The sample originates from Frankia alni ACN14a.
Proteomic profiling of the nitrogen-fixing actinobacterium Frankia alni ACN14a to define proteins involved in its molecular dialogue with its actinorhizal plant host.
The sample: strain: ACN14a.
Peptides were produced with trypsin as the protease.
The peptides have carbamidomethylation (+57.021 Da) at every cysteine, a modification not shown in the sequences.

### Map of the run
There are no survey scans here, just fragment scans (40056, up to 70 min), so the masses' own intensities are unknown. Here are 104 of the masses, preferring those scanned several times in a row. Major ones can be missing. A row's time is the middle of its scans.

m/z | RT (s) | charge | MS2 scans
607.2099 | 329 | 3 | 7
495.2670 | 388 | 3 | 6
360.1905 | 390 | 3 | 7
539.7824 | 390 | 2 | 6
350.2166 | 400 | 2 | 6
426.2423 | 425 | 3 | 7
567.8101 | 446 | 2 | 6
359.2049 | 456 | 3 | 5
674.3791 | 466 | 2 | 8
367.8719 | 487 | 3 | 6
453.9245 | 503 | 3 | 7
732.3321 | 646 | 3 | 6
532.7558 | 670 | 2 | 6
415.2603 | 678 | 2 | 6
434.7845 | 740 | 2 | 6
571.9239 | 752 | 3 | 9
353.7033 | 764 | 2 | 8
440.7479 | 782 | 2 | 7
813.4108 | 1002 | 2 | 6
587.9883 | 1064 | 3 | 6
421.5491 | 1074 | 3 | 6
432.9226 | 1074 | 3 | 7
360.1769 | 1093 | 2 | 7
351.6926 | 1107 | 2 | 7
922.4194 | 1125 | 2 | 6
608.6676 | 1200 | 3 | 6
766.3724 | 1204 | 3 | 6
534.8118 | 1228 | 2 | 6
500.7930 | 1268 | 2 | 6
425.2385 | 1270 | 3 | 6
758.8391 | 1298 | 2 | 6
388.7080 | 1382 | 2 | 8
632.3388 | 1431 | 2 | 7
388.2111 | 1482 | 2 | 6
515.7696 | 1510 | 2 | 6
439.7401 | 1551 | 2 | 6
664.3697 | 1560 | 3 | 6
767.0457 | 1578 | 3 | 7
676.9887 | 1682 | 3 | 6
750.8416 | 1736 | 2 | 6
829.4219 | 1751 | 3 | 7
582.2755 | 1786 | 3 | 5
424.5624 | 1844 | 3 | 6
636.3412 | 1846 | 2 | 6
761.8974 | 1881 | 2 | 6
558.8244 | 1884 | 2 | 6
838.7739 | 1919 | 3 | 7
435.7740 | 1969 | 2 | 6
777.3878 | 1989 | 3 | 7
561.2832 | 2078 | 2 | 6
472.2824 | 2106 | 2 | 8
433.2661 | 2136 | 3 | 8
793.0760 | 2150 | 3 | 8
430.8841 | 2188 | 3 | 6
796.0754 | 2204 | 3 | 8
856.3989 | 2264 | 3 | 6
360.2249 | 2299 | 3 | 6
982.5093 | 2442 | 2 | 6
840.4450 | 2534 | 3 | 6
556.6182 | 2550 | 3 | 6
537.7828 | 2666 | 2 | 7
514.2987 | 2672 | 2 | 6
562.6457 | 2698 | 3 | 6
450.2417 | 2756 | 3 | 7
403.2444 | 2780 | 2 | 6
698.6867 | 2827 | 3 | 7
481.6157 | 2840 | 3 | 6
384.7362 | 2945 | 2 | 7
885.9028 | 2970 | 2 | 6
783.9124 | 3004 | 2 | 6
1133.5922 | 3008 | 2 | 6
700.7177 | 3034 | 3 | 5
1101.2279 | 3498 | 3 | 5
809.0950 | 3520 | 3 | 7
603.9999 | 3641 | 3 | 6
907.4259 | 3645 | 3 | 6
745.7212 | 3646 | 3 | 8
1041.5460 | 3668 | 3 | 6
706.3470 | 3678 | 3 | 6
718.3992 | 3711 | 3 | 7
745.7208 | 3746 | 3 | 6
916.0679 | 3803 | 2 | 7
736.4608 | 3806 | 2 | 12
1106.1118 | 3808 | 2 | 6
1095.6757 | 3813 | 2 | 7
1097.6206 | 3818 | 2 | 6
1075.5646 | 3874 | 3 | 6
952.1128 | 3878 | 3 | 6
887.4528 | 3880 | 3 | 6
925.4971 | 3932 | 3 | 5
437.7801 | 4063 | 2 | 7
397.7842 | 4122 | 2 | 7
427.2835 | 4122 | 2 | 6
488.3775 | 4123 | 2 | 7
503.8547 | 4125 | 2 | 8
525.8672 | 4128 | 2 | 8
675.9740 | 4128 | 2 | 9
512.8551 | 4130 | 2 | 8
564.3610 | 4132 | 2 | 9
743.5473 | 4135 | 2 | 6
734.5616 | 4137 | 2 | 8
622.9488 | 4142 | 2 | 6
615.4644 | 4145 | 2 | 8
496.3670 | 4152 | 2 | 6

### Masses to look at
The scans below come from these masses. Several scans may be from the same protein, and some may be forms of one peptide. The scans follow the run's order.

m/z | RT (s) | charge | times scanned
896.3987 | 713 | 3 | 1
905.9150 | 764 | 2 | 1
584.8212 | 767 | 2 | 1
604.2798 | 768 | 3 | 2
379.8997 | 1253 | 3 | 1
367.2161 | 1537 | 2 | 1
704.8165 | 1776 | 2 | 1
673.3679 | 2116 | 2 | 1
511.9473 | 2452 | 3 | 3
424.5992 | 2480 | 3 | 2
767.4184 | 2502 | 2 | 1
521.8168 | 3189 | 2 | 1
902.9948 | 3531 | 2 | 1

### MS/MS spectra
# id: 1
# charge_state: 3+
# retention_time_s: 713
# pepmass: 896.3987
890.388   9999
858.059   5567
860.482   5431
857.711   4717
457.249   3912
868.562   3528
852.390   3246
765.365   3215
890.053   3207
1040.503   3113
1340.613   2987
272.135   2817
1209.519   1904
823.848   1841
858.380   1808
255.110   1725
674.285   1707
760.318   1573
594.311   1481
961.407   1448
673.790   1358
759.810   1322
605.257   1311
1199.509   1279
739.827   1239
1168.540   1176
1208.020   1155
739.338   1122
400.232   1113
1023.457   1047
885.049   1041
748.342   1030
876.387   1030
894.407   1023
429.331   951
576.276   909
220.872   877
Labelled peaks: y4 at 400.232 | y5 +G at 457.249 | y6 +H at 594.311 | y10 at 1040.503 | y11 +Q at 1168.540 | y13 +GD at 1340.613 | y14 2+ +H at 739.338 | y23 2+ at 1208.020 | b2 +DR at 272.135 | b7 at 765.365 | b8 +E at 894.407 | b9 +E at 1023.457 | b11 +GE at 1209.519 | b11 2+ at 605.257 | b12 2+ +H at 673.790 | b14 2+ +GD at 759.810 | b15 2+ +Q at 823.848 | b17 2+ +FQ at 961.407 | y11-NH3 2+ at 576.276 | y23-NH3 2+ at 1199.509 | b2-NH3 at 255.110 | b7-NH3 at 748.342 | b8-H2O at 876.387 | p-H2O 3+ at 890.053 | p-NH3 3+ at 890.388 | b14 2+ iso1 at 760.318
Match: DRPSTAHEEGEHGDQFQGNHGPAGR as its M+1 isotope
P(correct): 99%
From: (2,3-dihydroxybenzoyl)adenylate synthase (2, 3-dihydroxybenzoate-AMP ligase Dihydroxybenzoic acid-activating enzyme) (FRAAL4648, Q0RGU6)

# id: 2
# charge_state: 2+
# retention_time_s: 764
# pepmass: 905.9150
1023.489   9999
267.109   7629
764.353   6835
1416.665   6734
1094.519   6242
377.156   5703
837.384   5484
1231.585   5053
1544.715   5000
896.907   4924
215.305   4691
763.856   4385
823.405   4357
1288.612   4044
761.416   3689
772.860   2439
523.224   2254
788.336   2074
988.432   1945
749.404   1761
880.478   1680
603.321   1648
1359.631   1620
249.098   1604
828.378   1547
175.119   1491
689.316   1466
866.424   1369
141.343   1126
Labelled peaks: y1 +R at 175.119 | y6 at 603.321 | y8 +GY at 823.405 | y10 +AE at 1023.489 | y11 +A at 1094.519 | y12 +H at 1231.585 | y13 +G at 1288.612 | y14 +A at 1359.631 | y15 +G at 1416.665 | y16 +Q at 1544.715 | y16 2+ at 772.860 | y17 2+ +E at 837.384 | b2 +HE at 267.109 | b5 +QGA at 523.224 | b8 +GHA at 788.336 | b10 +AE at 988.432 | y16-H2O 2+ at 763.856 | y16-NH3 2+ at 764.353 | y17-H2O 2+ at 828.378 | b2-H2O at 249.098 | b3-H2O at 377.156 | p-H2O 2+ at 896.907
Match: HEQGAGHAAEGYAQATGR
P(correct): 99%
From: Acetolactate synthase (ilvI, Q0RDI6)

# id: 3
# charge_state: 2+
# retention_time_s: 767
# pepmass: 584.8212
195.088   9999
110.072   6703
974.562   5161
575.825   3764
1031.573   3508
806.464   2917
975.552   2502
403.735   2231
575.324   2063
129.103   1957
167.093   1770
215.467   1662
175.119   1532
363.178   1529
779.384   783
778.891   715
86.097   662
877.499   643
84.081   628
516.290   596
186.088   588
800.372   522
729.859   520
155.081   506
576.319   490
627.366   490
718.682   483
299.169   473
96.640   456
Labelled peaks: y1 +R at 175.119 | y8 at 806.464 | y8 2+ at 403.735 | y9 +A at 877.499 | y10 +P at 974.562 | y11 +G at 1031.573 | y11 2+ at 516.290 | b2 +HG at 195.088 | b4 +PA at 363.178 | a2 at 167.093 | p-H2O 2+ at 575.825 | internal GP at 155.081 | immonium L/I at 86.097 | immonium H at 110.072
Match: HGPAPALVHGGR
P(correct): 90%
From: (2,3-dihydroxybenzoyl)adenylate synthase (2, 3-dihydroxybenzoate-AMP ligase Dihydroxybenzoic acid-activating enzyme) (FRAAL4648, Q0RGU6)

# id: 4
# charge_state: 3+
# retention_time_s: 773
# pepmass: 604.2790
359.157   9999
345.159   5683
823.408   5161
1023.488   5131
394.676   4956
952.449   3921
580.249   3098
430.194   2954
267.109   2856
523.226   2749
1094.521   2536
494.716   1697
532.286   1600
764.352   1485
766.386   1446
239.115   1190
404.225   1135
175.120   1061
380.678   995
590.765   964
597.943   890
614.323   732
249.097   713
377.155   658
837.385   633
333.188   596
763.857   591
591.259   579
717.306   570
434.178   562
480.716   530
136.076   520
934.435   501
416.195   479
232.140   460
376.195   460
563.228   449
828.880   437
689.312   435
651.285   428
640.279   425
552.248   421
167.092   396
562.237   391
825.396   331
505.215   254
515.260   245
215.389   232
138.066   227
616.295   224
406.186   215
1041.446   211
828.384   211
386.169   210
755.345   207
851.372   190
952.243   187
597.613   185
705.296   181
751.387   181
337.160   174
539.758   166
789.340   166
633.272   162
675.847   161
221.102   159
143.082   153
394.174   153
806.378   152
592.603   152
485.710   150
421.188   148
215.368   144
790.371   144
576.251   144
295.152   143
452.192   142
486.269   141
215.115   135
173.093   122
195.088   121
Same neutral mass as scan 2, at another charge and at about the same time. The peaks in common include that scan's b2, b5, y1, y8, y10, y11 and y17 2+.
Labelled peaks: y1 +R at 175.120 | y2 +G at 232.140 | y3 +T at 333.188 | y4 +A at 404.225 | y5 +Q at 532.286 | y7 +YA at 766.386 | y8 +G at 823.408 | y9 +E at 952.449 | y10 +A at 1023.488 | y11 +A at 1094.521 | y12 2+ +H at 616.295 | y17 2+ at 837.385 | b2 +HE at 267.109 | b4 +QG at 452.192 | b5 +A at 523.226 | b6 +G at 580.249 | b7 +H at 717.306 | b7 2+ at 359.157 | b8 2+ +A at 394.676 | b9 2+ +A at 430.194 | b10 2+ +E at 494.716 | b13 2+ +GYA at 640.279 | y2-NH3 at 215.115 | y5-NH3 at 515.260 | y8-NH3 at 806.378 | y9-H2O at 934.435 | y16-H2O 2+ at 763.857 | y16-NH3 2+ at 764.352 | y17-H2O 2+ at 828.384 | y17-NH3 2+ at 828.880 | b2-H2O at 249.097 | b3-H2O at 377.155 | b4-H2O at 434.178 | b5-H2O at 505.215 | b6-H2O at 562.237 | b9-H2O 2+ at 421.188 | b10-H2O 2+ at 485.710 | a2 at 239.115 | a7 at 689.312 | internal AA at 143.082 | internal GH-CO at 167.092 | internal AT at 173.093 | internal GH at 195.088 | internal AGHA at 337.160 | internal EQGA at 386.169 | immonium Y at 136.076
Match: HEQGAGHAAEGYAQATGR
P(correct): 99%
From: Acetolactate synthase (ilvI, Q0RDI6)

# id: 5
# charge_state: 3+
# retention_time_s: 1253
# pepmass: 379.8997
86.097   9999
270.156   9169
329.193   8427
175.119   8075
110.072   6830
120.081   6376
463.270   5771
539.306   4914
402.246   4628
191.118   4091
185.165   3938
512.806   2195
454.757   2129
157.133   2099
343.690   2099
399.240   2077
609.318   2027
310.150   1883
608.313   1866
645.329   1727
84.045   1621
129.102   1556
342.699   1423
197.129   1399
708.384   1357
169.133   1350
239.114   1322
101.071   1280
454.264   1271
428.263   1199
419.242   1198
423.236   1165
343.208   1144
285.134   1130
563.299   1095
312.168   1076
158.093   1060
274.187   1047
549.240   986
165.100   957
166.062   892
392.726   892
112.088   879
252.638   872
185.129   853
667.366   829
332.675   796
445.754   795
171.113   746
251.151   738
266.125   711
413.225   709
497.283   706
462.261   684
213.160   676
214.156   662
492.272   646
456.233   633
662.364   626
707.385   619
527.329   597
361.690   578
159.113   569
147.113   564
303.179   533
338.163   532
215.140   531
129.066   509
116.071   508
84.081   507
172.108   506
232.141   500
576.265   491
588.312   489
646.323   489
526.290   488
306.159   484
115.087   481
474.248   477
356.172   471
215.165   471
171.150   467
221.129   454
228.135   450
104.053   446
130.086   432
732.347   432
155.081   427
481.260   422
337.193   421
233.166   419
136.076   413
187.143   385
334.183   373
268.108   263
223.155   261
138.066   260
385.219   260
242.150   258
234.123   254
Labelled peaks: y1 +R at 175.119 | y3 +PA at 343.208 | y3 2+ at 172.108 | y7 2+ at 342.699 | y8 2+ +L at 399.240 | y9 2+ +Q at 463.270 | y10 2+ +V at 512.806 | b2 +LV at 213.160 | y1-NH3 at 158.093 | y7-NH3 at 667.366 | y7-NH3 2+ at 334.183 | y9-NH3 2+ at 454.757 | a2 at 185.165 | internal LGG at 228.135 | immonium Q-NH3 at 84.045 | immonium L/I at 86.097 | immonium Q at 101.071 | immonium R-NH3 at 112.088
Match: LVQLGGARPAR
P(correct): 99%
From: (2,3-dihydroxybenzoyl)adenylate synthase (2, 3-dihydroxybenzoate-AMP ligase Dihydroxybenzoic acid-activating enzyme) (FRAAL4648, Q0RGU6)
Likely also present: THAIGQVVPGR/3 at m/z 378.88, with y2 at 232.141 | b2 at 239.114 | b3 at 310.150 | y3 at 329.193 | b4 at 423.236 | y4 at 428.263 | y5 at 527.329 | b6 at 608.313 | b7 at 707.385

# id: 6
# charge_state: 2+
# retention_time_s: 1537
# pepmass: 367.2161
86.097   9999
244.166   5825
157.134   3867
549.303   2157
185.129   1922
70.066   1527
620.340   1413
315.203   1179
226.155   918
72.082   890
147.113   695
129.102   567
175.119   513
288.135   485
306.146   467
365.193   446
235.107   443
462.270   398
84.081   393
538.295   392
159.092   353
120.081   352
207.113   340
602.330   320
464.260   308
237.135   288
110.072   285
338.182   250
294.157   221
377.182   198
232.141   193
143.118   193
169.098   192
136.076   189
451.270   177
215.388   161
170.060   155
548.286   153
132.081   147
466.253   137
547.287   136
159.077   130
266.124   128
Labelled peaks: y1 +K at 147.113 | y2 +P at 244.166 | y3 +A at 315.203 | y4 +F at 462.270 | y5 +S at 549.303 | y6 +A at 620.340 | b2 +LA at 185.129 | y1-H2O at 129.102 | y2-H2O at 226.155 | y6-H2O at 602.330 | a2 at 157.134 | internal AS at 159.077 | internal AP at 169.098 | internal SF-CO at 207.113 | internal SF at 235.107 | internal ASF-H2O at 288.135 | internal ASF at 306.146 | internal ASFA at 377.182 | immonium P at 70.066 | immonium K-NH3 at 84.081 | immonium L/I at 86.097 | immonium F at 120.081
Match: LASFAPK
P(correct): 99%
From: Acetolactate synthase (ilvI, Q0RDI6)

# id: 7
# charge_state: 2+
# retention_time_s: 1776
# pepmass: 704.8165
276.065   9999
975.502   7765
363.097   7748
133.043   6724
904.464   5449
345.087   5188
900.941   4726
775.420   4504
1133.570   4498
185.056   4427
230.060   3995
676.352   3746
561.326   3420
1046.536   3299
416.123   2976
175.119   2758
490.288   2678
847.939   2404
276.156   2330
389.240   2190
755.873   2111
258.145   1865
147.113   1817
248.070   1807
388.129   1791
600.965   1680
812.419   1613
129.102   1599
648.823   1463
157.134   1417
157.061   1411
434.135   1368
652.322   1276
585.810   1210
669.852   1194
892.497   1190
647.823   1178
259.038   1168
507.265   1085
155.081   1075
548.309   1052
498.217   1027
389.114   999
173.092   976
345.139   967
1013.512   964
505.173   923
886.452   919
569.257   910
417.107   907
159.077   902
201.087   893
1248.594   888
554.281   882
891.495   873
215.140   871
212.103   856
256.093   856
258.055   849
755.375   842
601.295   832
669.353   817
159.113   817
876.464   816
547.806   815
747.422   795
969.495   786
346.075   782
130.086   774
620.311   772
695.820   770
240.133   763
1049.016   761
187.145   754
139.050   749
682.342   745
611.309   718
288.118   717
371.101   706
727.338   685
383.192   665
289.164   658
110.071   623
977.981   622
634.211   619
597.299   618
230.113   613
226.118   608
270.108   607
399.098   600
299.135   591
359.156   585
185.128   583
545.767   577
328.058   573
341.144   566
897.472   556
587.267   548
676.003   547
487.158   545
Labelled peaks: y1 +K at 147.113 | y2 +E at 276.156 | y3 +I at 389.240 | y4 +T at 490.288 | y5 +A at 561.326 | y6 +D at 676.352 | y7 +V at 775.420 | y8 +E at 904.464 | y9 +A at 975.502 | y10 +A at 1046.536 | y11 +S at 1133.570 | y12 +D at 1248.594 | b2 +CD at 276.065 | b3 +S at 363.097 | b4 +A at 434.135 | b5 +A at 505.173 | b6 +E at 634.211 | y1-H2O at 129.102 | y1-NH3 at 130.086 | y2-H2O at 258.145 | y8-H2O at 886.452 | b2-H2O at 258.055 | b3-H2O at 345.087 | b4-H2O at 416.123 | b5-H2O at 487.158 | a1 at 133.043 | a2 at 248.070 | internal AT-H2O at 155.081 | internal SA at 159.077 | internal AT at 173.092 | internal TI-CO at 187.145 | internal AE at 201.087 | internal SAA-H2O at 212.103 | internal TI at 215.140 | internal SAA at 230.113 | internal DAT-H2O at 270.108 | internal DAT at 288.118 | internal DSAA at 345.139 | internal SAAE at 359.156
Match: CDSAAEVDATIEK
P(correct): 99%
From: Acetolactate synthase (ilvI, Q0RDI6)

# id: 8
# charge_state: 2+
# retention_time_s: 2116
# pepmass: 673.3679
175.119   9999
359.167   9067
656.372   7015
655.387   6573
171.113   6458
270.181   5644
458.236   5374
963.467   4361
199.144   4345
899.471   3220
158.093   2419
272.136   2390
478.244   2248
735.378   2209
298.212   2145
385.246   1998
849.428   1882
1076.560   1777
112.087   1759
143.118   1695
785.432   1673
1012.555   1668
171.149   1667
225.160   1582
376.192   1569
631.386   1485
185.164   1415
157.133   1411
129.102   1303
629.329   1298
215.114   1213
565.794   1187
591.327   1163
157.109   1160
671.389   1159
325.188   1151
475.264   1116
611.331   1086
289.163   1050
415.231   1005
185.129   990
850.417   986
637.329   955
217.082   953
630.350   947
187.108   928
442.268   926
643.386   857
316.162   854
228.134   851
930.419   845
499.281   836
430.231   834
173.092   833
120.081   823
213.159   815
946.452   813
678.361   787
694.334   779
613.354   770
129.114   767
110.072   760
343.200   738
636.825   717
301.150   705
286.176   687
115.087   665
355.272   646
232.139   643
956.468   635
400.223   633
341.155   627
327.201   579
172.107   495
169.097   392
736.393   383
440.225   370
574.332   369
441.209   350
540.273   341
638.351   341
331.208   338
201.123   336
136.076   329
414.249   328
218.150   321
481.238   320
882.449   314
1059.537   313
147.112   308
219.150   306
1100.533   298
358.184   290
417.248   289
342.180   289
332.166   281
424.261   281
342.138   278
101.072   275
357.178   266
Labelled peaks: y1 +R at 175.119 | y4 +GM[+15.9949]V at 478.244 | y5 +L at 591.327 | y6 +S at 678.361 | y7 +G at 735.378 | y8 +N at 849.428 | y9 +N at 963.467 | y10 +I at 1076.560 | b2 +VA at 171.113 | b3 +V at 270.181 | y1-H2O at 157.109 | y1-NH3 at 158.093 | y4-CH4SO at 414.249 | y7-CH4SO at 671.389 | y8-CH4SO at 785.432 | y9-CH4SO at 899.471 | y10-CH4SO at 1012.555 | a2 at 143.118 | internal VIN at 327.201 | internal INN at 342.180 | immonium R-NH3 at 112.087 | immonium R at 129.114
Match: VAVINNGSLGM[+15.9949]VR
P(correct): 99%
From: Acetolactate synthase (ilvI, Q0RDI6)

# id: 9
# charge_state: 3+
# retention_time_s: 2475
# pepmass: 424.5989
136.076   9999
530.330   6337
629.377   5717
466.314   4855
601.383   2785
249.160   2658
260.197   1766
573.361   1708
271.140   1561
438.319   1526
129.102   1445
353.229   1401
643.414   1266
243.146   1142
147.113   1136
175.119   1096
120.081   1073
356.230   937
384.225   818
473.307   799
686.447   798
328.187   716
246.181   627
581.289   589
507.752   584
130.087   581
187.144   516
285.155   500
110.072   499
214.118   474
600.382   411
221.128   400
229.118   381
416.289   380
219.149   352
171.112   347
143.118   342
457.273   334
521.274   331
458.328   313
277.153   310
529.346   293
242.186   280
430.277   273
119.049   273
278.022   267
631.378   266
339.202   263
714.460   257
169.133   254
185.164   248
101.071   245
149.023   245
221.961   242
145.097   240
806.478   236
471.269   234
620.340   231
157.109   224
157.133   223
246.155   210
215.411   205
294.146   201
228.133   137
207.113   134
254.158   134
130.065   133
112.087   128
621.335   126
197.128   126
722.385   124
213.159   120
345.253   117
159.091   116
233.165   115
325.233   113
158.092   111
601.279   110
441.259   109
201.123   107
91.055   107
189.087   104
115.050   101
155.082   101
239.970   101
Labelled peaks: y1 +K at 147.113 | y2 +L at 260.197 | y4 +GV at 416.289 | y5 +G at 473.307 | y6 +G at 530.330 | y7 +I at 643.414 | y8 +Y at 806.478 | b2 +RP at 254.158 | b3 +V at 353.229 | b4 +L at 466.314 | b5 +Y at 629.377 | y1-H2O at 129.102 | y1-NH3 at 130.087 | y2-H2O at 242.186 | a3 at 325.233 | a4 at 438.319 | a5 at 601.383 | internal GG at 115.050 | internal IG-CO at 143.118 | internal PV-CO at 169.133 | internal IG at 171.112 | internal VL-CO at 185.164 | internal PV at 197.128 | internal VL at 213.159 | internal GGV at 214.118 | internal IGG at 228.133 | internal LY-CO at 249.160 | internal GGGV at 271.140 | internal LY at 277.153 | internal IGGG at 285.155 | immonium R-NH3 at 112.087 | immonium Y at 136.076
Match: RPVLYIGGGVLK
P(correct): 99%
From: Acetolactate synthase (ilvI, Q0RDI6)

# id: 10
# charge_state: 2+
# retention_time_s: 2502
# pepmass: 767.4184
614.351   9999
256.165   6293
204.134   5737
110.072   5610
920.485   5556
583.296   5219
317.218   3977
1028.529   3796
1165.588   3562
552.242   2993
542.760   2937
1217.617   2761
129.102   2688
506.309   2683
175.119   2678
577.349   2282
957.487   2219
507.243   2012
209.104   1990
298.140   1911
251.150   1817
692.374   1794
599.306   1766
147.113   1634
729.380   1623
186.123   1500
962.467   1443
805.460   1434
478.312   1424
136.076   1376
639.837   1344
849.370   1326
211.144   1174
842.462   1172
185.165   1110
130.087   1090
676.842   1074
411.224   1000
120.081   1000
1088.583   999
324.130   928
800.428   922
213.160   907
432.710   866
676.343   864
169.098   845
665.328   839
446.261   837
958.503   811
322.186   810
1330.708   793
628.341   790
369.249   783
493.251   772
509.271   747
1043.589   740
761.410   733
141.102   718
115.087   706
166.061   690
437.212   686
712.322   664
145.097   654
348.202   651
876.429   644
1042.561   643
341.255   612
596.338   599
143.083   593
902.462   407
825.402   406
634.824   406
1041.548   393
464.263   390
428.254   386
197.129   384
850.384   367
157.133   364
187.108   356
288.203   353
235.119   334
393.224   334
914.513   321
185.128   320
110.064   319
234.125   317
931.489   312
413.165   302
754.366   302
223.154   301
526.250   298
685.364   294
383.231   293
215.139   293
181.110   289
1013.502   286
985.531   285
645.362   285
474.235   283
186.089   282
Labelled peaks: y1 +K at 147.113 | y2 +G at 204.134 | y3 +I at 317.218 | y4 +E at 446.261 | y6 +PA at 614.351 | y7 +D at 729.380 | y8 +I at 842.462 | y9 +D at 957.487 | y10 +A at 1028.529 | y11 +H at 1165.588 | y11 2+ at 583.296 | y12 2+ +I at 639.837 | b2 +AA at 143.083 | b3 +I at 256.165 | b4 +I at 369.249 | b5 +H at 506.309 | b6 +A at 577.349 | b7 +D at 692.374 | b8 +I at 805.460 | b9 +D at 920.485 | b10 2+ +P at 509.271 | b11 +A at 1088.583 | b12 +E at 1217.617 | b13 +I at 1330.708 | y1-H2O at 129.102 | y1-NH3 at 130.087 | y2-H2O at 186.123 | y2-NH3 at 187.108 | y4-H2O at 428.254 | y6-H2O at 596.338 | b14-H2O 2+ at 685.364 | a2 at 115.087 | a4 at 341.255 | a5 at 478.312 | internal PA-CO at 141.102 | internal AI-CO at 157.133 | internal PA at 169.098 | internal HA-CO at 181.110 | internal AI at 185.128 | internal HA at 209.104 | internal IH-CO at 223.154 | internal IH at 251.150 | internal PAE at 298.140 | internal IHA at 322.186 | internal HAD at 324.130 | internal PAEI at 411.224 | internal DPAE at 413.165 | internal IHAD at 437.212 | immonium H at 110.072
Match: AAIIHADIDPAEIGK
P(correct): 99%
From: Acetolactate synthase (ilvI, Q0RDI6)

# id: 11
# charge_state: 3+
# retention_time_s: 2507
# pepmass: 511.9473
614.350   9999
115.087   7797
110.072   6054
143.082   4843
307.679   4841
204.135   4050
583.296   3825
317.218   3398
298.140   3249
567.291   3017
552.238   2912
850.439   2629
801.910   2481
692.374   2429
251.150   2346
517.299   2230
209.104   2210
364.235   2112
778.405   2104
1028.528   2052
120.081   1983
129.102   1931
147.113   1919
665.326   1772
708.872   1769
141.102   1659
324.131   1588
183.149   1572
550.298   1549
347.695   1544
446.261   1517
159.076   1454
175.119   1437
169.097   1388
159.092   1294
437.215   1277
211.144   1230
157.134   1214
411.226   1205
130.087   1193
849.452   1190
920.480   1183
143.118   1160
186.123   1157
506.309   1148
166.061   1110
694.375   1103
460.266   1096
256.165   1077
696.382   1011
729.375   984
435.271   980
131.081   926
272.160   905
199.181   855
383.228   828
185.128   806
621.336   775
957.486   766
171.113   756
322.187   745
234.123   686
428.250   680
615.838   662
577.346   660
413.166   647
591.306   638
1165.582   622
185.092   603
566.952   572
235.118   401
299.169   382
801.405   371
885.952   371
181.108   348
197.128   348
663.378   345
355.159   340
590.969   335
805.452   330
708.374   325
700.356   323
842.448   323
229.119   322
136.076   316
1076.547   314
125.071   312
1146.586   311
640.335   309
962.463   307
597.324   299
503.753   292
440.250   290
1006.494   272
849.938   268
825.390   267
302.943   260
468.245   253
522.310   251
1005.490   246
The same neutral mass as scan 10, in a different charge state and at about the same time. Recurring here: that scan's y3, y4, y6, y7, y9, y10, y11 and y11 2+.
Labelled peaks: y1 +K at 147.113 | y2 +G at 204.135 | y3 +I at 317.218 | y4 +E at 446.261 | y5 +A at 517.299 | y6 +P at 614.350 | y6 2+ at 307.679 | y7 +D at 729.375 | y9 +DI at 957.486 | y10 +A at 1028.528 | y11 +H at 1165.582 | y11 2+ at 583.296 | y13 2+ +II at 696.382 | b2 +AA at 143.082 | b3 +I at 256.165 | b5 +IH at 506.309 | b6 +A at 577.346 | b7 +D at 692.374 | b8 +I at 805.452 | b9 +D at 920.480 | y1-H2O at 129.102 | y1-NH3 at 130.087 | y2-H2O at 186.123 | y4-H2O at 428.250 | y6-NH3 at 597.324 | y6-NH3 2+ at 299.169 | b2-H2O at 125.071 | a2 at 115.087 | internal PA-CO at 141.102 | internal IG-CO at 143.118 | internal AI-CO at 157.134 | internal PA at 169.097 | internal IG at 171.113 | internal HA-CO at 181.108 | internal AI at 185.128 | internal HA at 209.104 | internal DI at 229.119 | internal IH at 251.150 | internal PAE at 298.140 | internal IHA at 322.187 | internal HAD at 324.131 | internal IIH at 364.235 | internal PAEI at 411.226 | internal DPAE at 413.166 | internal AIIH at 435.271 | internal IHAD at 437.215 | internal PAEIG at 468.245 | immonium H at 110.072
Match: AAIIHADIDPAEIGK
P(correct): 99%
From: Acetolactate synthase (ilvI, Q0RDI6)

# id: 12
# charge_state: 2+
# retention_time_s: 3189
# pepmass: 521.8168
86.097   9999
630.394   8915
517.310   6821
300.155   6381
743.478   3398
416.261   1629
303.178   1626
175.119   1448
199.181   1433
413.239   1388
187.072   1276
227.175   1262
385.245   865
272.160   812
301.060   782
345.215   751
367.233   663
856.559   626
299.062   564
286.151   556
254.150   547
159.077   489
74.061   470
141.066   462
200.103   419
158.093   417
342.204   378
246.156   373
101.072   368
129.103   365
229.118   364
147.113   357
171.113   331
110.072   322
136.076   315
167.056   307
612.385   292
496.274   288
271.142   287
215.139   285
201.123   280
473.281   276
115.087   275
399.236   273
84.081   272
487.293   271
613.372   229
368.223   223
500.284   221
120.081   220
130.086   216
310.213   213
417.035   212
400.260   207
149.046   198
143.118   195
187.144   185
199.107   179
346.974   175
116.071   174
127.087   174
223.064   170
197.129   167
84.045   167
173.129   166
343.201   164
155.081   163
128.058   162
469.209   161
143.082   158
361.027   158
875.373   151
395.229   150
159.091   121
Labelled peaks: y1 +R at 175.119 | y2 +A at 246.156 | y3 +G at 303.178 | y4 +L at 416.261 | y5 +T at 517.310 | y6 +I at 630.394 | y7 +L at 743.478 | y8 +L at 856.559 | b2 +AD at 187.072 | b3 +L at 300.155 | b4 +L at 413.239 | y1-NH3 at 158.093 | y3-NH3 at 286.151 | y4-NH3 at 399.236 | y5-NH3 at 500.284 | y6-H2O at 612.385 | y6-NH3 at 613.372 | b4-H2O at 395.229 | a2 at 159.077 | a3 at 272.160 | a4 at 385.245 | internal LG-CO at 143.118 | internal LG at 171.113 | internal IT-CO at 187.144 | internal IT-H2O at 197.129 | internal LL-CO at 199.181 | internal DL-CO at 201.123 | internal IT at 215.139 | internal LL at 227.175 | internal DL at 229.118 | internal DLL at 342.204 | immonium T at 74.061 | immonium L/I at 86.097
Match: ADLLITLGAR
P(correct): 99%
From: Acetolactate synthase (ilvI, Q0RDI6)

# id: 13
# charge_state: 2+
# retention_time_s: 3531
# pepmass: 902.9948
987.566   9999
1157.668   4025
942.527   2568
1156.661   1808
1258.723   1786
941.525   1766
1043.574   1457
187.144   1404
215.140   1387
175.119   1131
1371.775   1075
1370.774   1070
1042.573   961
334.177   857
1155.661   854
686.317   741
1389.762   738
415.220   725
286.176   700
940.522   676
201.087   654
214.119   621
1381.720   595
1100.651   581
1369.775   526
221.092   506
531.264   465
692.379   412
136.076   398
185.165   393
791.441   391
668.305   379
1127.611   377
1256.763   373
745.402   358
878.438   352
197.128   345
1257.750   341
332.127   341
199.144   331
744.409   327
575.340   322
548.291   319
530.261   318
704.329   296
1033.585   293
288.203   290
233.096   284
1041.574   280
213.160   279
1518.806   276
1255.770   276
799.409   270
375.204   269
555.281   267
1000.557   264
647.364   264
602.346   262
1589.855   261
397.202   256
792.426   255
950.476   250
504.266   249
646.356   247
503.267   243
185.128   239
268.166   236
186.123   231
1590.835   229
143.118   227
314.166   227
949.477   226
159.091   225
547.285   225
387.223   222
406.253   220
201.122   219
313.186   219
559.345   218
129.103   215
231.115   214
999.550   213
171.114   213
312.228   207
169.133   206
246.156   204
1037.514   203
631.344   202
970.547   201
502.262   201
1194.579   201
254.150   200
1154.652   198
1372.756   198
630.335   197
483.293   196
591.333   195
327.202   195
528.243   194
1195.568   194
Labelled peaks: y1 +R at 175.119 | y2 +A at 246.156 | y5 +TLM at 591.333 | y6 +T at 692.379 | y7 +V at 791.441 | y9 +PV at 987.566 | y10 +I at 1100.651 | y11 +G at 1157.668 | y12 +T at 1258.723 | y13 +M at 1389.762 | y14 +E at 1518.806 | y15 +A at 1589.855 | b2 +TL at 215.140 | b3 +A at 286.176 | b4 +E at 415.220 | b7 +MTG at 704.329 | y9-NH3 at 970.547 | b2-H2O at 197.128 | b3-H2O at 268.166 | b7-H2O at 686.317 | b8-H2O at 799.409 | a2 at 187.144 | a4 at 387.223 | internal GI-CO at 143.118 | internal GI at 171.114 | internal LA at 185.128 | internal VV at 199.144 | internal AE at 201.087 | internal VT at 201.122 | internal MT at 233.096 | internal AEM at 332.127
Match: TLAEMTGIPVVTTLMAR as its M+1 isotope
P(correct): 99%
From: Acetolactate synthase (ilvI, Q0RDI6)

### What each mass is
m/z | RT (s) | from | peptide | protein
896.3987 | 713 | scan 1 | DRPSTAHEEGEHGDQFQGNHGPAGR as its M+1 isotope | (2,3-dihydroxybenzoyl)adenylate synthase (2, 3-dihydroxybenzoate-AMP ligase Dihydroxybenzoic acid-activating enzyme) (Q0RGU6)
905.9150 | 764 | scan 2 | HEQGAGHAAEGYAQATGR | ilvI
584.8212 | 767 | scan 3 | HGPAPALVHGGR | (2,3-dihydroxybenzoyl)adenylate synthase (2, 3-dihydroxybenzoate-AMP ligase Dihydroxybenzoic acid-activating enzyme) (Q0RGU6)
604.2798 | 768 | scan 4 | HEQGAGHAAEGYAQATGR | ilvI
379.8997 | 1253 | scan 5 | LVQLGGARPAR | (2,3-dihydroxybenzoyl)adenylate synthase (2, 3-dihydroxybenzoate-AMP ligase Dihydroxybenzoic acid-activating enzyme) (Q0RGU6)
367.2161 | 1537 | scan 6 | LASFAPK | ilvI
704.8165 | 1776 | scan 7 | CDSAAEVDATIEK | ilvI
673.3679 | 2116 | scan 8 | VAVINNGSLGM[+15.9949]VR | ilvI
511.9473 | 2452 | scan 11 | AAIIHADIDPAEIGK | ilvI
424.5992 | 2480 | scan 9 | RPVLYIGGGVLK | ilvI
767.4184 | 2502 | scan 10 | AAIIHADIDPAEIGK | ilvI
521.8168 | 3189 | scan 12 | ADLLITLGAR | ilvI
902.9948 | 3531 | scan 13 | TLAEMTGIPVVTTLMAR as its M+1 isotope | ilvI

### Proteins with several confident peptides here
- Scans 1, 3 and 5: 3 peptides of (2,3-dihydroxybenzoyl)adenylate synthase (2, 3-dihydroxybenzoate-AMP ligase Dihydroxybenzoic acid-activating enzyme) (FRAAL4648, Q0RGU6). These scans cover residues 38-49, 303-313 and 533-557 of its 577 residues.
- Scans 2, 4, 6, 7, 8, 9, 10, 11, 12 and 13: 8 peptides of Acetolactate synthase (ilvI, Q0RDI6). These scans cover residues 51-68, 211-222, 231-247, 276-285, 294-315, 470-482 and 529-541 of its 595 residues.